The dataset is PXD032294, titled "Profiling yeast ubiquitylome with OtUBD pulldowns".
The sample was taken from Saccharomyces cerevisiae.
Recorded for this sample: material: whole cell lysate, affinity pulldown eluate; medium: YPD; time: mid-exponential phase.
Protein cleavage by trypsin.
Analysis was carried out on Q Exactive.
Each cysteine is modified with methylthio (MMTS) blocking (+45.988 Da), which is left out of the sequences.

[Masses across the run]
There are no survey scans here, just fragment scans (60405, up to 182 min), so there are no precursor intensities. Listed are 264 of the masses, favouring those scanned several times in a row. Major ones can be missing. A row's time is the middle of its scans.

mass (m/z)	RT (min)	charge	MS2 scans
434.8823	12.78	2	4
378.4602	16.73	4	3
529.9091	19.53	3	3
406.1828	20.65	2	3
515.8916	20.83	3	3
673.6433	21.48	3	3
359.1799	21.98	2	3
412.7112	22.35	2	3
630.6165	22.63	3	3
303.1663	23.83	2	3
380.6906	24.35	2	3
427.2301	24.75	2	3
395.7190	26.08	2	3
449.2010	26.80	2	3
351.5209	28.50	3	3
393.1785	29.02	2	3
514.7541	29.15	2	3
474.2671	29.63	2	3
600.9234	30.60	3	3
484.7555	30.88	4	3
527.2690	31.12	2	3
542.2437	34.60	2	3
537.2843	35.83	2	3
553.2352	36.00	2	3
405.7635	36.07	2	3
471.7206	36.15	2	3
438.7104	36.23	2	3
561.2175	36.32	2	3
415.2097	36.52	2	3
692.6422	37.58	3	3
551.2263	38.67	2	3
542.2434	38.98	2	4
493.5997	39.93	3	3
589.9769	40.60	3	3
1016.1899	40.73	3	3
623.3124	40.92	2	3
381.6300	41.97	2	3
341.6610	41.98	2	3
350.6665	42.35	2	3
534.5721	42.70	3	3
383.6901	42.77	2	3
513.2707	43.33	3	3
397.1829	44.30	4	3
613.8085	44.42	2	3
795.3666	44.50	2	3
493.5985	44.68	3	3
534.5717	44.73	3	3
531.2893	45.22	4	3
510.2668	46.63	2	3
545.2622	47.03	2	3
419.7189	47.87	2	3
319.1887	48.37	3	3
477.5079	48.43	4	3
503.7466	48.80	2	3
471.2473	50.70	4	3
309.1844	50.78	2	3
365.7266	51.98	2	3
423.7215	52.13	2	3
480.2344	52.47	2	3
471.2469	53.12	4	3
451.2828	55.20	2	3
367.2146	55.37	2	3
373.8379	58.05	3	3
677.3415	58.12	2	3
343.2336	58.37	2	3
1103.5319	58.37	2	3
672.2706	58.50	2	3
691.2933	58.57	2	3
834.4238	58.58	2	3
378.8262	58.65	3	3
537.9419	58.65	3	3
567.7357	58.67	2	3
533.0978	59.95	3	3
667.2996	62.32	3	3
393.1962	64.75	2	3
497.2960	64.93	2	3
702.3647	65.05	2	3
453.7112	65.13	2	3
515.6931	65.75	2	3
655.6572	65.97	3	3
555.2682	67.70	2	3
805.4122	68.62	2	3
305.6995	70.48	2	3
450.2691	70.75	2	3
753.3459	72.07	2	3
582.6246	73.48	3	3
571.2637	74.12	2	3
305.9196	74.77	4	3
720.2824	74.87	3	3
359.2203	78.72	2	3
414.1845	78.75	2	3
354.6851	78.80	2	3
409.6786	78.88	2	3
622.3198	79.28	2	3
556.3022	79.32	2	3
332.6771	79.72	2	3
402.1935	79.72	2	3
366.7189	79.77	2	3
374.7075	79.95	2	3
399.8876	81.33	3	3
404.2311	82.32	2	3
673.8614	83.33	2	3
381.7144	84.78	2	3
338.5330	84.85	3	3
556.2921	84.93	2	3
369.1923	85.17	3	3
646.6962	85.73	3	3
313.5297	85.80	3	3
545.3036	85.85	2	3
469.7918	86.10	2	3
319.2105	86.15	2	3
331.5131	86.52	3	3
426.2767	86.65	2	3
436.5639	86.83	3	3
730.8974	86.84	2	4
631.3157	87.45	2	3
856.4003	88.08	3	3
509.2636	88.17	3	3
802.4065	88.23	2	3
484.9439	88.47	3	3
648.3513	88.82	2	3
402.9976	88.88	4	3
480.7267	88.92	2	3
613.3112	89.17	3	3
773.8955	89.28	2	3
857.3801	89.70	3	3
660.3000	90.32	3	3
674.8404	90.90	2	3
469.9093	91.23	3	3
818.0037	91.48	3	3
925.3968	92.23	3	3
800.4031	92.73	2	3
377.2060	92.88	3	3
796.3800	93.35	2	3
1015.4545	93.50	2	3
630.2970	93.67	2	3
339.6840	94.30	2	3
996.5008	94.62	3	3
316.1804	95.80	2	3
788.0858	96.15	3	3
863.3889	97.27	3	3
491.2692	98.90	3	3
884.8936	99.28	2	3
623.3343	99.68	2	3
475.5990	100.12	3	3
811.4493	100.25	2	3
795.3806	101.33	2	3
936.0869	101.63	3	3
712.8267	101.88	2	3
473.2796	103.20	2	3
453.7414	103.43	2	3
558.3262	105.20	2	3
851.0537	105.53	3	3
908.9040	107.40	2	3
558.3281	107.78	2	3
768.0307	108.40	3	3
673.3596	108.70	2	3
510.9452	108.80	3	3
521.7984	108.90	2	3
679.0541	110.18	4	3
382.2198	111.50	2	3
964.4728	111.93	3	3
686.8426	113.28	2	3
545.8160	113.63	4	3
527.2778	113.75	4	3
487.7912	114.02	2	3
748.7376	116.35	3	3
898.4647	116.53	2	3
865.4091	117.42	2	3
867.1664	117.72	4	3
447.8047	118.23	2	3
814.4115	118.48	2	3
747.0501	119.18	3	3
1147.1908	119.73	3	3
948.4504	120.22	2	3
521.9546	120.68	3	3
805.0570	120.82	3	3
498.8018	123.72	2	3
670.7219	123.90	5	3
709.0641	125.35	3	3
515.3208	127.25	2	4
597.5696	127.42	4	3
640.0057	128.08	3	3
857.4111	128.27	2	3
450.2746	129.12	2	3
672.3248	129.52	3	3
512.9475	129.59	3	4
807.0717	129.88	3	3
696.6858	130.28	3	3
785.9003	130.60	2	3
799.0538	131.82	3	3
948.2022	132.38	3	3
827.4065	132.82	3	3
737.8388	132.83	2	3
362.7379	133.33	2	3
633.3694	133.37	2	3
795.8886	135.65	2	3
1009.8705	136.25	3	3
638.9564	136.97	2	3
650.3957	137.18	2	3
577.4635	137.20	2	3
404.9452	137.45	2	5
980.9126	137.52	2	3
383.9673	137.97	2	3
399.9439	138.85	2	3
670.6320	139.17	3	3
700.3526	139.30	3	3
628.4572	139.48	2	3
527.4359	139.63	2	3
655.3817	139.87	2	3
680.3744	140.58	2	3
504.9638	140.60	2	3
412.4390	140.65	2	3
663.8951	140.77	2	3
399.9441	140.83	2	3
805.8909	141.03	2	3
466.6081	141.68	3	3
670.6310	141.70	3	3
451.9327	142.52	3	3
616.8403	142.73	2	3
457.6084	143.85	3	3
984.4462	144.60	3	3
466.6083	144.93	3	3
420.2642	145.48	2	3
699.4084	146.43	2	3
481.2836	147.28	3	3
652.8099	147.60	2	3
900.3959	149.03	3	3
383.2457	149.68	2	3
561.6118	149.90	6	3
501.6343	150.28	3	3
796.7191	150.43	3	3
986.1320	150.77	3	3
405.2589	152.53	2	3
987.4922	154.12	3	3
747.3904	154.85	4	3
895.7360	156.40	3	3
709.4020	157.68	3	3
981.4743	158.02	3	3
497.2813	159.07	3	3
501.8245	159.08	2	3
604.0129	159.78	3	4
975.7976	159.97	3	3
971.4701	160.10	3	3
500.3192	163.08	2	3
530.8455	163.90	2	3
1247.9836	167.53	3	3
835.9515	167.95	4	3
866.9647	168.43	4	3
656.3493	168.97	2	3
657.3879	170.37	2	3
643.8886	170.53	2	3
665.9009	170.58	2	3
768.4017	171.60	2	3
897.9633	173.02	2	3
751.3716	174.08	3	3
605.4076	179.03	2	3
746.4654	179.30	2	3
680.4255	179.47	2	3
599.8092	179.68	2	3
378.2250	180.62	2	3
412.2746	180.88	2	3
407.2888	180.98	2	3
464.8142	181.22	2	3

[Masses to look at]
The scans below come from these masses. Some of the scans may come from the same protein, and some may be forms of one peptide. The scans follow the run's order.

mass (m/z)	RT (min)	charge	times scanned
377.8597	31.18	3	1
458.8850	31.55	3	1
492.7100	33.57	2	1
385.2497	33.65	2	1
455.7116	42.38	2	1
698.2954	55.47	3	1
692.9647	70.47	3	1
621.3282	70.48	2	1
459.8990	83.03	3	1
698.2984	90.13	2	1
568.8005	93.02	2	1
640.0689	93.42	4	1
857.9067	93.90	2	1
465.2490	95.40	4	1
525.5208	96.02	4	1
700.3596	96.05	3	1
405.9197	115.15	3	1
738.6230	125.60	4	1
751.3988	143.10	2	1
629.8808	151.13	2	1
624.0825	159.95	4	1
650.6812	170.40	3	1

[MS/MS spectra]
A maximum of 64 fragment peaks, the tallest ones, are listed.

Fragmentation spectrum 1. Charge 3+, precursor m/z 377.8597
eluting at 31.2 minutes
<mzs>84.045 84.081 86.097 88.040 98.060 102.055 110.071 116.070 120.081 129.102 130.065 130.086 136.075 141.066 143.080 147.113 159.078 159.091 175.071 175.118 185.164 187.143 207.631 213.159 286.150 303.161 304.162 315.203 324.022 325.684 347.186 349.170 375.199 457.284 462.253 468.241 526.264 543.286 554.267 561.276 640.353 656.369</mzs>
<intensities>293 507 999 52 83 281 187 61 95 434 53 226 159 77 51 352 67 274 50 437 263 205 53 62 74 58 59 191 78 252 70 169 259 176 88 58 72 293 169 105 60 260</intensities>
Candidates, best first:
- RREEWAER	98%
Fragment annotation: 84.045: Imm-E-H2O, 102.055: Imm-E, 159.091: Imm-W, 175.118: y1+, 286.150: b4++, 304.162: y2+, 375.199: y3+, 554.267: b4-NH3+, 561.276: y4+

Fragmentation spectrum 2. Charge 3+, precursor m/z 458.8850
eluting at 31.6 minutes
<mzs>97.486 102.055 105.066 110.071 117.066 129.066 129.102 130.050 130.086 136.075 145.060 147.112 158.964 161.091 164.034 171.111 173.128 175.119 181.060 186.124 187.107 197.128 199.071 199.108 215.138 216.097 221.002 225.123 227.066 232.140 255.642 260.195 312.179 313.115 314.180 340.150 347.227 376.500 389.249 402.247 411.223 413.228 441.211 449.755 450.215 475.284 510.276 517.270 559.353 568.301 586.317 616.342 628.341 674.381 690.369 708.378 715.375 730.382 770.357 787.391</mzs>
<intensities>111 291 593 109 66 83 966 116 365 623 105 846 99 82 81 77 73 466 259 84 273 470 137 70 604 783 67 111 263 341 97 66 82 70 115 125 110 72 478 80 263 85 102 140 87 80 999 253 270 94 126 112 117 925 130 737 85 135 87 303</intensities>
Candidates, best first:
- SQYGSGSPTPTHR	99%
Fragment annotation: 110.071: Imm-H, 136.075: Imm-Y, 175.119: y1+, 199.071: b2-NH3+, 216.097: b2+, 255.642: y4++, 312.179: y2+, 413.228: y3+, 510.276: y4+, 690.369: y6-H2O+, 708.378: y6+

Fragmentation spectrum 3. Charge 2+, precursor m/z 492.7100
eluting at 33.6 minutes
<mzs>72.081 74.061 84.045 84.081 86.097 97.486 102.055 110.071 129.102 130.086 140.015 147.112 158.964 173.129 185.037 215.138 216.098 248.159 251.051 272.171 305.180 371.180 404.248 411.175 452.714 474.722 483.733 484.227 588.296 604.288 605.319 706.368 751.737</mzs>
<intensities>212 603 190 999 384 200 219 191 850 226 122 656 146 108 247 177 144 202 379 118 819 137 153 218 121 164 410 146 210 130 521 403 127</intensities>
Candidates, best first:
- ECTNSVGTK	99%
Fragment annotation: 72.081: Imm-V, 74.061: Imm-T, 84.045: Imm-E-H2O, 84.081: Imm-K-NH3, 102.055: a1+, 129.102: y1-H2O+, 130.086: y1-NH3+, 147.112: y1+, 216.098: int. TN, 248.159: y2+, 251.051: a2+, 305.180: y3+, 404.248: y4+, 588.296: y6-NH3+, 605.319: y6+, 706.368: y7+

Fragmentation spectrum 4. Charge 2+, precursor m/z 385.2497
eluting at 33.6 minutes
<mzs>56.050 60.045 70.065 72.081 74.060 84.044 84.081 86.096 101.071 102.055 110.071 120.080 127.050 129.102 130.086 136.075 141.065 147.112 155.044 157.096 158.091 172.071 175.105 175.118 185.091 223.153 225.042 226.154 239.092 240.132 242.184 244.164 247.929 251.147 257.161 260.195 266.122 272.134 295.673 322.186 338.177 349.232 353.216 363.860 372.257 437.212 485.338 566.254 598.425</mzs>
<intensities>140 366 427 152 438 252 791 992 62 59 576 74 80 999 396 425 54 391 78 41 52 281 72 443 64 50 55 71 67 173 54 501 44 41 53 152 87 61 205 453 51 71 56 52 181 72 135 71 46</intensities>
Candidates, best first:
- GNILKPK	99%
Fragment annotation: 70.065: Imm-P, 84.081: Imm-K-NH3, 86.096: Imm-L/I, 129.102: y1-H2O+, 130.086: y1-NH3+, 147.112: y1+, 155.044: b2-NH3+, 172.071: b2+, 226.154: y2-H2O+, 244.164: y2+, 257.161: a3+, 372.257: y3+, 485.338: y4+, 598.425: y5+

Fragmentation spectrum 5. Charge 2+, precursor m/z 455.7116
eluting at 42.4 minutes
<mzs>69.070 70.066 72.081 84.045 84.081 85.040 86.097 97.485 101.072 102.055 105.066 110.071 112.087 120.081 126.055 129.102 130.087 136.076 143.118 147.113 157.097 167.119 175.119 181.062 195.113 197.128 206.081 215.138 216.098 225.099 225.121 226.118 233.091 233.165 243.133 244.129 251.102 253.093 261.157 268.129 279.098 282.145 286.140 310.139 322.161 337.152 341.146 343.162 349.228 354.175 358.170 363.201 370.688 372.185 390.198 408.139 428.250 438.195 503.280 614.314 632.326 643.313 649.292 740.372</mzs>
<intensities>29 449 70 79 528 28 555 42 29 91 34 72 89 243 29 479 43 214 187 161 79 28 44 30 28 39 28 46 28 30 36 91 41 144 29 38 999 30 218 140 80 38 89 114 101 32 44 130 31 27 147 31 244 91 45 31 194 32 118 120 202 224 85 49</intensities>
Candidates, best first:
- DYEIENK	99%
Fragment annotation: 84.045: Imm-E-H2O, 84.081: Imm-K-NH3, 86.097: Imm-L/I, 102.055: Imm-E, 129.102: y1-H2O+, 130.087: y1-NH3+, 136.076: Imm-Y, 147.113: y1+, 244.129: y2-NH3+, 251.102: a2+, 261.157: y2+, 279.098: b2+, 372.185: y3-H2O+, 390.198: y3+, 408.139: b3+, 503.280: y4+, 614.314: y5-H2O+, 632.326: y5+

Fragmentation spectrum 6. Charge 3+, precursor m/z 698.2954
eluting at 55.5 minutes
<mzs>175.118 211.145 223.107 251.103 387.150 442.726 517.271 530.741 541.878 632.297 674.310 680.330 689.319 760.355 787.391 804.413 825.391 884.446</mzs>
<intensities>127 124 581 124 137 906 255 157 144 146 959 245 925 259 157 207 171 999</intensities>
Candidates, best first:
- IDEEM[+15.9949]AAPSSDGNAGDDNLR	90%
Fragment annotation: 175.118: y1+, 387.150: int. PSSD, 517.271: y4+, 632.297: y5+, 689.319: y6+, 760.355: y7+

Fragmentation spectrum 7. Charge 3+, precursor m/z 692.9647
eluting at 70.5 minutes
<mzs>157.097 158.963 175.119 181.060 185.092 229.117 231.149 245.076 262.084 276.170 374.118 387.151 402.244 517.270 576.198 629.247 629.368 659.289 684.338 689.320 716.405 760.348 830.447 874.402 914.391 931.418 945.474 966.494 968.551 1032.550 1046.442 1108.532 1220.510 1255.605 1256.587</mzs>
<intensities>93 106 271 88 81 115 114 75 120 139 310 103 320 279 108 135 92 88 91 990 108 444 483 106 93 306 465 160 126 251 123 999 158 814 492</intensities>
Against scan 6, this peptide measures about 15.99 Da lighter. Shared peaks include scan 6's y1+, y4+, y6+ and y7+.
Candidates, best first:
- IDEEMAAPSSDGNAGDDNLR	99%
Fragment annotation: 175.119: y1+, 229.117: b2+, 374.118: int. DEE, 387.151: int. PSSD, 402.244: y3+, 517.270: y4+, 659.289: y13++, 689.320: y6+, 760.348: y7+, 874.402: y8+, 914.391: y9-NH3+, 931.418: y9+, 1046.442: y10+, 1220.510: y12+

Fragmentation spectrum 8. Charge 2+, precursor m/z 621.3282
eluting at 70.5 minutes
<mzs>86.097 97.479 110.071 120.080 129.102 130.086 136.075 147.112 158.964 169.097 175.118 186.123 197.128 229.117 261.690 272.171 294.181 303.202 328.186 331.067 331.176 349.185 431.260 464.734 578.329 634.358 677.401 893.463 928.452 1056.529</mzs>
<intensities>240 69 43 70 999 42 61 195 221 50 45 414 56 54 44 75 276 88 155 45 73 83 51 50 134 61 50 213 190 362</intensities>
Candidates, best first:
- GKYSEVFQGVK	99%
Fragment annotation: 120.080: Imm-F, 129.102: y1-H2O+, 130.086: y1-NH3+, 136.075: Imm-Y, 147.112: y1+, 169.097: b2-NH3+, 186.123: b2+, 229.117: int. EV, 303.202: y3+, 331.176: b3-H2O+, 349.185: b3+, 431.260: y4+, 578.329: y5+, 677.401: y6+, 893.463: y8+, 1056.529: y9+

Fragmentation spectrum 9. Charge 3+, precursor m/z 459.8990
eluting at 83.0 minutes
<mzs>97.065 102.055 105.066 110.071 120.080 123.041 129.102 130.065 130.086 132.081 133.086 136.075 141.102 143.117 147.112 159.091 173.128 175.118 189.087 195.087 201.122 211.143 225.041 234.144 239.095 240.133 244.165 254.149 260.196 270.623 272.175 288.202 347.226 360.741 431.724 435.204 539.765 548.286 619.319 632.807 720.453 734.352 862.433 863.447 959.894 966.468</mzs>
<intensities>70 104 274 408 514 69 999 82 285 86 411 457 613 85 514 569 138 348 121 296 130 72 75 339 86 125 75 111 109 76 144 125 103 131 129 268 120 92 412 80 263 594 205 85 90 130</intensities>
Candidates, best first:
- IWSEKDALMER	99%
Fragment annotation: 102.055: Imm-E, 159.091: Imm-W, 175.118: y1+, 272.175: a2+, 431.724: y7++, 435.204: y3+, 539.765: y9++, 548.286: y4+, 619.319: y5+, 632.807: y10++, 734.352: y6+, 862.433: y7+

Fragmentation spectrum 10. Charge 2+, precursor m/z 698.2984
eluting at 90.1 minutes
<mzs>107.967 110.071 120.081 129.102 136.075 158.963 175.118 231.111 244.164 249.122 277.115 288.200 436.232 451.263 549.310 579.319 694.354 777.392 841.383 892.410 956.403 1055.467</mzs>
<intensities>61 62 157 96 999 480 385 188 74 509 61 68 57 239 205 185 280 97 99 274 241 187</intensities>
Candidates, best first:
- EFYDM[+15.9949]DQYIR	99%
Fragment annotation: 120.081: Imm-F, 136.075: Imm-Y, 175.118: y1+, 249.122: a2+, 277.115: b2+, 288.200: y2+, 451.263: y3+, 579.319: y4+, 694.354: y5+, 841.383: y6+, 892.410: y7-CH4SO+, 956.403: y7+, 1055.467: y8-CH4SO+

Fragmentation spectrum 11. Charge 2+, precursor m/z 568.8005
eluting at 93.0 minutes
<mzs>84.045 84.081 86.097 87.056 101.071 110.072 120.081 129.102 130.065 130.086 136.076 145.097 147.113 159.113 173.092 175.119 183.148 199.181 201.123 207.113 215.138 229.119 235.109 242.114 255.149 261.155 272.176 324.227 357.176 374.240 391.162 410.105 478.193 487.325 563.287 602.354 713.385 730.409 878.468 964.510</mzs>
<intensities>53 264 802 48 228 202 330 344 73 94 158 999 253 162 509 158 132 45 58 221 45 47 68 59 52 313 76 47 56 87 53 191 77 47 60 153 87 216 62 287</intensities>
Candidates, best first:
- TASFQDIINK	99%
Fragment annotation: 84.045: Imm-Q-NH3, 84.081: Imm-K-NH3, 86.097: Imm-L/I, 87.056: Imm-N, 101.071: Imm-Q, 120.081: Imm-F, 129.102: y1-H2O+, 130.086: y1-NH3+, 145.097: a2+, 147.113: y1+, 173.092: b2+, 201.123: int. DI-CO, 207.113: int. SF-CO, 229.119: int. DI, 235.109: int. SF, 242.114: b3-H2O+, 261.155: y2+, 357.176: int. QDI, 374.240: y3+, 391.162: int. FQD, 478.193: int. SFQD, 487.325: y4+, 602.354: y5+, 713.385: y6-NH3+, 730.409: y6+, 964.510: y8+

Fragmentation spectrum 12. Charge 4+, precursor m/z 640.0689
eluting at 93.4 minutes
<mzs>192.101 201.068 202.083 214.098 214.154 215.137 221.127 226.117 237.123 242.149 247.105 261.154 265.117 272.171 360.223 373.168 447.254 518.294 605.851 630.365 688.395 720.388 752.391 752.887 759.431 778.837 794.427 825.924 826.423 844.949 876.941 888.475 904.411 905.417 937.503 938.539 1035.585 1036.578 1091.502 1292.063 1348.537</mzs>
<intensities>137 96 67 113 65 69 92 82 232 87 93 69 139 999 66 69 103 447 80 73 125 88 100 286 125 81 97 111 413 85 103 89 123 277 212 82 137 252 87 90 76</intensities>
Candidates, best first:
- SPNQLHEKEYESNIEAGLASGVGK	90%
Fragment annotation: 360.223: y4+, 447.254: y5+, 518.294: y6+, 688.395: y8+, 759.431: y9+, 888.475: y10+

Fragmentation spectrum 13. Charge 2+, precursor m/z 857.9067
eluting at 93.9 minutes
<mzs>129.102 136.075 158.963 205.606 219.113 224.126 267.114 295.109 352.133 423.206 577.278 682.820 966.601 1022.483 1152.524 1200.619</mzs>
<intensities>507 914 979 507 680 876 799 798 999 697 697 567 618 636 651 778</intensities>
Candidates, best first:
- YMGVIEGM[+15.9949]QITEAEK	90%
Fragment annotation: 129.102: y1-H2O+, 136.075: Imm-Y, 267.114: a2+, 295.109: b2+, 352.133: b3+, 577.278: y5+, 1022.483: y9+

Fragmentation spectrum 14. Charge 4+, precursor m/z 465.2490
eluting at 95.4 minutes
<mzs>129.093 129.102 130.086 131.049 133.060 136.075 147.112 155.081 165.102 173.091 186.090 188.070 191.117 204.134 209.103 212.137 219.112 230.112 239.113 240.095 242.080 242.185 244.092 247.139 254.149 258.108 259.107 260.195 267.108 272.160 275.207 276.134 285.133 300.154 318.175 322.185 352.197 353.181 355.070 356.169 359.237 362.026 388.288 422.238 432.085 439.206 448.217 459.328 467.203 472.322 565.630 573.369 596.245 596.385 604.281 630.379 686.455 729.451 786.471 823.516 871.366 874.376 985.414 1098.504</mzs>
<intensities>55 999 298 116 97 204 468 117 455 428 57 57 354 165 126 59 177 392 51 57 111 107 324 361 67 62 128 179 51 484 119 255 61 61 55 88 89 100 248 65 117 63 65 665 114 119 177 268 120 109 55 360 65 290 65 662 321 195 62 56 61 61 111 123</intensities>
Candidates, best first:
- FQAFHEFQNLHALKK	99%
Fragment annotation: 129.102: y1-H2O+, 130.086: y1-NH3+, 147.112: y1+, 259.107: b2-NH3+, 275.207: y2+, 276.134: b2+, 388.288: y3+, 459.328: y4+, 596.385: y5+, 823.516: y7+

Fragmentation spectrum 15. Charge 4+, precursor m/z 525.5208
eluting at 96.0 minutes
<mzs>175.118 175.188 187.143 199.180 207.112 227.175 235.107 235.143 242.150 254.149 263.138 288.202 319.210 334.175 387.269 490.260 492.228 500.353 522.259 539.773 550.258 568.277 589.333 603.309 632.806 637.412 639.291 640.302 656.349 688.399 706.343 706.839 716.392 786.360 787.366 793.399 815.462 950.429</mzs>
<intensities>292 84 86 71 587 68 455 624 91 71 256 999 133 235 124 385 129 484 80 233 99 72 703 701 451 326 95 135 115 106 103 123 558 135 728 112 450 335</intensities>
Candidates, best first:
- RVGNTQHLGDGEFVVSDLR	99%
Fragment annotation: 175.118: y1+, 288.202: y2+, 490.260: y4+, 539.773: b10++, 568.277: b11++, 589.333: y5+, 632.806: b12++, 656.349: b6+, 688.399: y6+, 706.343: b13++, 706.839: b13++ 13C, 793.399: b7+

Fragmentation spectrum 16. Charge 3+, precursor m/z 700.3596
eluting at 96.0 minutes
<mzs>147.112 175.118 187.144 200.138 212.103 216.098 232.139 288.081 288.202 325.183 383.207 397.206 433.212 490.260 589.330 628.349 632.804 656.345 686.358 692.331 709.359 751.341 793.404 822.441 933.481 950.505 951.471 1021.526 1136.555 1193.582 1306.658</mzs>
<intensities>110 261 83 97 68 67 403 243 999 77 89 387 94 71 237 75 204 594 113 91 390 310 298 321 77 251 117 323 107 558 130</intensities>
Same neutral mass as scan 15, at another charge and at about the same time. Shared peaks include scan 15's b6+, b7+, b12++, y1+, y2+, y4+ and y5+.
Candidates, best first:
- RVGNTQHLGDGEFVVSDLR	99%
Fragment annotation: 175.118: y1+, 216.098: int. NT, 288.202: y2+, 397.206: b7++, 490.260: y4+, 589.330: y5+, 628.349: a6+, 632.804: b12++, 656.345: b6+, 793.404: b7+, 1021.526: y9+, 1136.555: y10+, 1193.582: y11+, 1306.658: y12+
Another precursor seems to contribute: GDDYQINSYLGR [z=2] - 232.139: y2+, 288.081: b3+, 709.359: y6+, 822.441: y7+, 950.505: y8+

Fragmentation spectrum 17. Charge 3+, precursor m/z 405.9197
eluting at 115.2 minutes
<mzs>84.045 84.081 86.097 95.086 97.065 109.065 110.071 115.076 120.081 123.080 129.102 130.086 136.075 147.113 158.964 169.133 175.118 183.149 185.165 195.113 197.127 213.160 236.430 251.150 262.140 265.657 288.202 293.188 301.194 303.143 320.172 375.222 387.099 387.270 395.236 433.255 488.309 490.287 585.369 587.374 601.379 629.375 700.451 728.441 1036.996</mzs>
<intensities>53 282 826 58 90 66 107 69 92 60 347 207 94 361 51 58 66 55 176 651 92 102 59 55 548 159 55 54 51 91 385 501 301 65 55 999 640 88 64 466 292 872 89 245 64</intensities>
Candidates, best first:
- YRIPVVLLDK	99%
Fragment annotation: 84.081: Imm-K-NH3, 86.097: Imm-L/I, 129.102: y1-H2O+, 130.086: y1-NH3+, 136.075: Imm-Y, 147.113: y1+, 169.133: int. PV-CO, 185.165: int. VL-CO, 197.127: int. PV, 213.160: int. VL, 262.140: y2+, 265.657: b4++, 303.143: b2-NH3+, 320.172: b2+, 375.222: y3+, 433.255: b3+, 488.309: y4+, 587.374: y5+, 601.379: a5+, 629.375: b5+, 700.451: a6+, 728.441: b6+

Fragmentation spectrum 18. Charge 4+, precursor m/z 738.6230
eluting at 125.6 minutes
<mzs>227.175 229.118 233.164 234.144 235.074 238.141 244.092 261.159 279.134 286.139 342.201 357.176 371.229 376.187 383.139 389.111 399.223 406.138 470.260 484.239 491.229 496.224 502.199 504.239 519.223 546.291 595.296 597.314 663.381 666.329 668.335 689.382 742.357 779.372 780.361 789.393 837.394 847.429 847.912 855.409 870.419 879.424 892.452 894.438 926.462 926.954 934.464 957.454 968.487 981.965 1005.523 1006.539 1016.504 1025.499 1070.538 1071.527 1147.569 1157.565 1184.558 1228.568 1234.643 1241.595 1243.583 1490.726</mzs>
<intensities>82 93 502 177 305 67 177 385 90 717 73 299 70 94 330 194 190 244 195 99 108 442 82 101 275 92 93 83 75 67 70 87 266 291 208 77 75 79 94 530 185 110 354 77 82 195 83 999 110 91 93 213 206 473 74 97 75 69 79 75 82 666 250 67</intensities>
Candidates, best first:
- GDLLFIDQPTGTGFSVEQNKDEGKIDK	90%
Fragment annotation: 286.139: b3+, 342.201: int. DLL, 357.176: int. IDQ, 371.229: a4+, 376.187: int. FID, 399.223: b4+, 546.291: b5+, 689.382: y6+, 847.429: y15++, 926.462: y17++, 968.487: y18-NH3++, 1016.504: y19-H2O++, 1025.499: y19++, 1157.565: b11+, 1241.595: b12-NH3+

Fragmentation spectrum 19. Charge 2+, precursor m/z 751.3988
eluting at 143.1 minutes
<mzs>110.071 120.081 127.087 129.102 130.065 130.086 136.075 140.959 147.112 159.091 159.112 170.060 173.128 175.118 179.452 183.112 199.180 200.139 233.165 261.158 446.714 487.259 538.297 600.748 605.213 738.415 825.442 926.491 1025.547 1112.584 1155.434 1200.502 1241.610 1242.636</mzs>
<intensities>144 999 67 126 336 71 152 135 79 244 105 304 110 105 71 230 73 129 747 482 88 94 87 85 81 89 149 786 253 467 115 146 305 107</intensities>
Candidates, best first:
- FLESVTSSILSYR	99%
Fragment annotation: 120.081: Imm-F, 136.075: Imm-Y, 175.118: y1+, 233.165: a2+, 261.158: b2+, 538.297: y4+, 738.415: y6+, 825.442: y7+, 926.491: y8+, 1112.584: y10+

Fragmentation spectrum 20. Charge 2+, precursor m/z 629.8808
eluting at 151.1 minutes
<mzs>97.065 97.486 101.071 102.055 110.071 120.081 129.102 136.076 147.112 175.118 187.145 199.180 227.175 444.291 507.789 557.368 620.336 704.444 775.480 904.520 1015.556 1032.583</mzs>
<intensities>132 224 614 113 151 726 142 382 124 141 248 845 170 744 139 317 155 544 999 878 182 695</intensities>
Candidates, best first:
- LLQEAFLGLVR	99%
Fragment annotation: 101.071: Imm-Q, 102.055: Imm-E, 120.081: Imm-F, 175.118: y1+, 199.180: a2+, 227.175: b2+, 444.291: y4+, 507.789: y9-H2O++, 557.368: y5+, 704.444: y6+, 775.480: y7+, 904.520: y8+, 1015.556: y9-NH3+, 1032.583: y9+

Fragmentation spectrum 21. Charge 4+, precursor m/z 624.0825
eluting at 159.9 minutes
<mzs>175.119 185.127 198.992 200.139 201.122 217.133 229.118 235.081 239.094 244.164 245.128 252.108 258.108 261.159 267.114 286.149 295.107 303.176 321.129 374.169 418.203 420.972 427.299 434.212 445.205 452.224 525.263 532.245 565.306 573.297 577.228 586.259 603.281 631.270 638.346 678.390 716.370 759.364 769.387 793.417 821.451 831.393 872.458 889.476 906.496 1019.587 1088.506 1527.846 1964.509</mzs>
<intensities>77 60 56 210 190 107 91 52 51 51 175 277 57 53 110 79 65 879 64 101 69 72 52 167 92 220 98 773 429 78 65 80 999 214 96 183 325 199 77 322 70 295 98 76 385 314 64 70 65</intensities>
Candidates, best first:
- NHSLLIDILKPFEAADLANDQR	99%
Fragment annotation: 175.119: y1+, 185.127: int. LA, 201.122: int. SL, 217.133: int. PF-CO, 229.118: int. ID, 235.081: b2-NH3+, 245.128: int. PF, 252.108: b2+, 258.108: int. AAD, 286.149: y2-NH3+, 303.176: y2+, 321.129: b3-H2O+, 374.169: int. PFE, 418.203: y3+, 434.212: b4-H2O+, 445.205: int. PFEA, 452.224: b4+, 532.245: y4+, 565.306: b5+, 586.259: y5-NH3+, 603.281: y5+, 631.270: int. PFEAAD, 678.390: b6+, 716.370: y6+, 793.417: b7+, 831.393: y7+, 889.476: b16++, 906.496: b8+, 1019.587: b9+

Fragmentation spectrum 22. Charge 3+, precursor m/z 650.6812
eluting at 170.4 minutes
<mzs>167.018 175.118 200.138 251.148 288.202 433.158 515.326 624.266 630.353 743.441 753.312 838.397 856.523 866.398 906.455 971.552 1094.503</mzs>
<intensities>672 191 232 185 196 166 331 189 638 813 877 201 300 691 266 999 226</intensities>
Candidates, best first:
- HLSGNDEIIDLIDNLLR	99%
Fragment annotation: 175.118: y1+, 251.148: b2+, 288.202: y2+, 515.326: y4+, 624.266: b6+, 630.353: y5+, 743.441: y6+, 753.312: b7+, 838.397: a8+, 856.523: y7+, 866.398: b8+, 971.552: y8+, 1094.503: b10+

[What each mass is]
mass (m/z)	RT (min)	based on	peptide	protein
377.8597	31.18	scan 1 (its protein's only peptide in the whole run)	RREEWAER	PKH1 (rests on one peptide)
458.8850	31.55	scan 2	SQYGSGSPTPTHR	YNL115C (or a close relative)
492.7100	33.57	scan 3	ECTNSVGTK	KEX1
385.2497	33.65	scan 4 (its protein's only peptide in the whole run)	GNILKPK	POA1 (rests on one peptide)
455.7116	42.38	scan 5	DYEIENK	CKA1
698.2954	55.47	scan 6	IDEEM[+15.9949]AAPSSDGNAGDDNLR	YPQ1
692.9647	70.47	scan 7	IDEEMAAPSSDGNAGDDNLR	YPQ1
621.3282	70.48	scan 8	GKYSEVFQGVK	CKA1
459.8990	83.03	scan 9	IWSEKDALMER	CST26
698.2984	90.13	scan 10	EFYDM[+15.9949]DQYIR	CKA1
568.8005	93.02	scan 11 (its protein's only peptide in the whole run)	TASFQDIINK	TFC1 (rests on one peptide)
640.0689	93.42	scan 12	SPNQLHEKEYESNIEAGLASGVGK	BUD9
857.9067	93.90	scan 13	YMGVIEGM[+15.9949]QITEAEK	YOR283W
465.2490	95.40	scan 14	FQAFHEFQNLHALKK	GSY2
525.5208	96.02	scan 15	RVGNTQHLGDGEFVVSDLR	YOR283W
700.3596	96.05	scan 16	RVGNTQHLGDGEFVVSDLR	YOR283W
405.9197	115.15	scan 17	YRIPVVLLDK	OSM1
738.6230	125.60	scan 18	GDLLFIDQPTGTGFSVEQNKDEGKIDK	KEX1
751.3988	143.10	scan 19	FLESVTSSILSYR	YNL115C (or a close relative)
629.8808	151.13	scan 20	LLQEAFLGLVR	VPS8
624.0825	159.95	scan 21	NHSLLIDILKPFEAADLANDQR	BUD9
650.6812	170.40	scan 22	HLSGNDEIIDLIDNLLR	CKA1

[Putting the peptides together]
- Scans 2 and 19: 2 peptides of Uncharacterized vacuolar membrane protein YNL115C (YNL115C, P53925). These scans cover residues 238-250 and 550-562 of its 644 residues. Each could also come from a close relative.
- Scans 3 and 18: 2 peptides of Pheromone-processing carboxypeptidase KEX1 (KEX1, P09620). These scans cover residues 133-159 and 366-374 of its 729 residues.
- Scans 5, 8, 10 and 22: 4 peptides of Casein kinase II subunit alpha (CKA1, P15790). These scans cover residues 39-45, 49-59, 307-316 and 329-345 of its 372 residues.
- Scans 12 and 21: 2 peptides of Bud site selection protein 9 (BUD9, P53226). These scans cover residues 299-320 and 379-402 of its 547 residues.
- Scans 13, 15 and 16: 2 peptides of Broad-specificity phosphatase YOR283W (YOR283W, Q12040). These scans cover residues 104-118 and 210-228 of its 230 residues.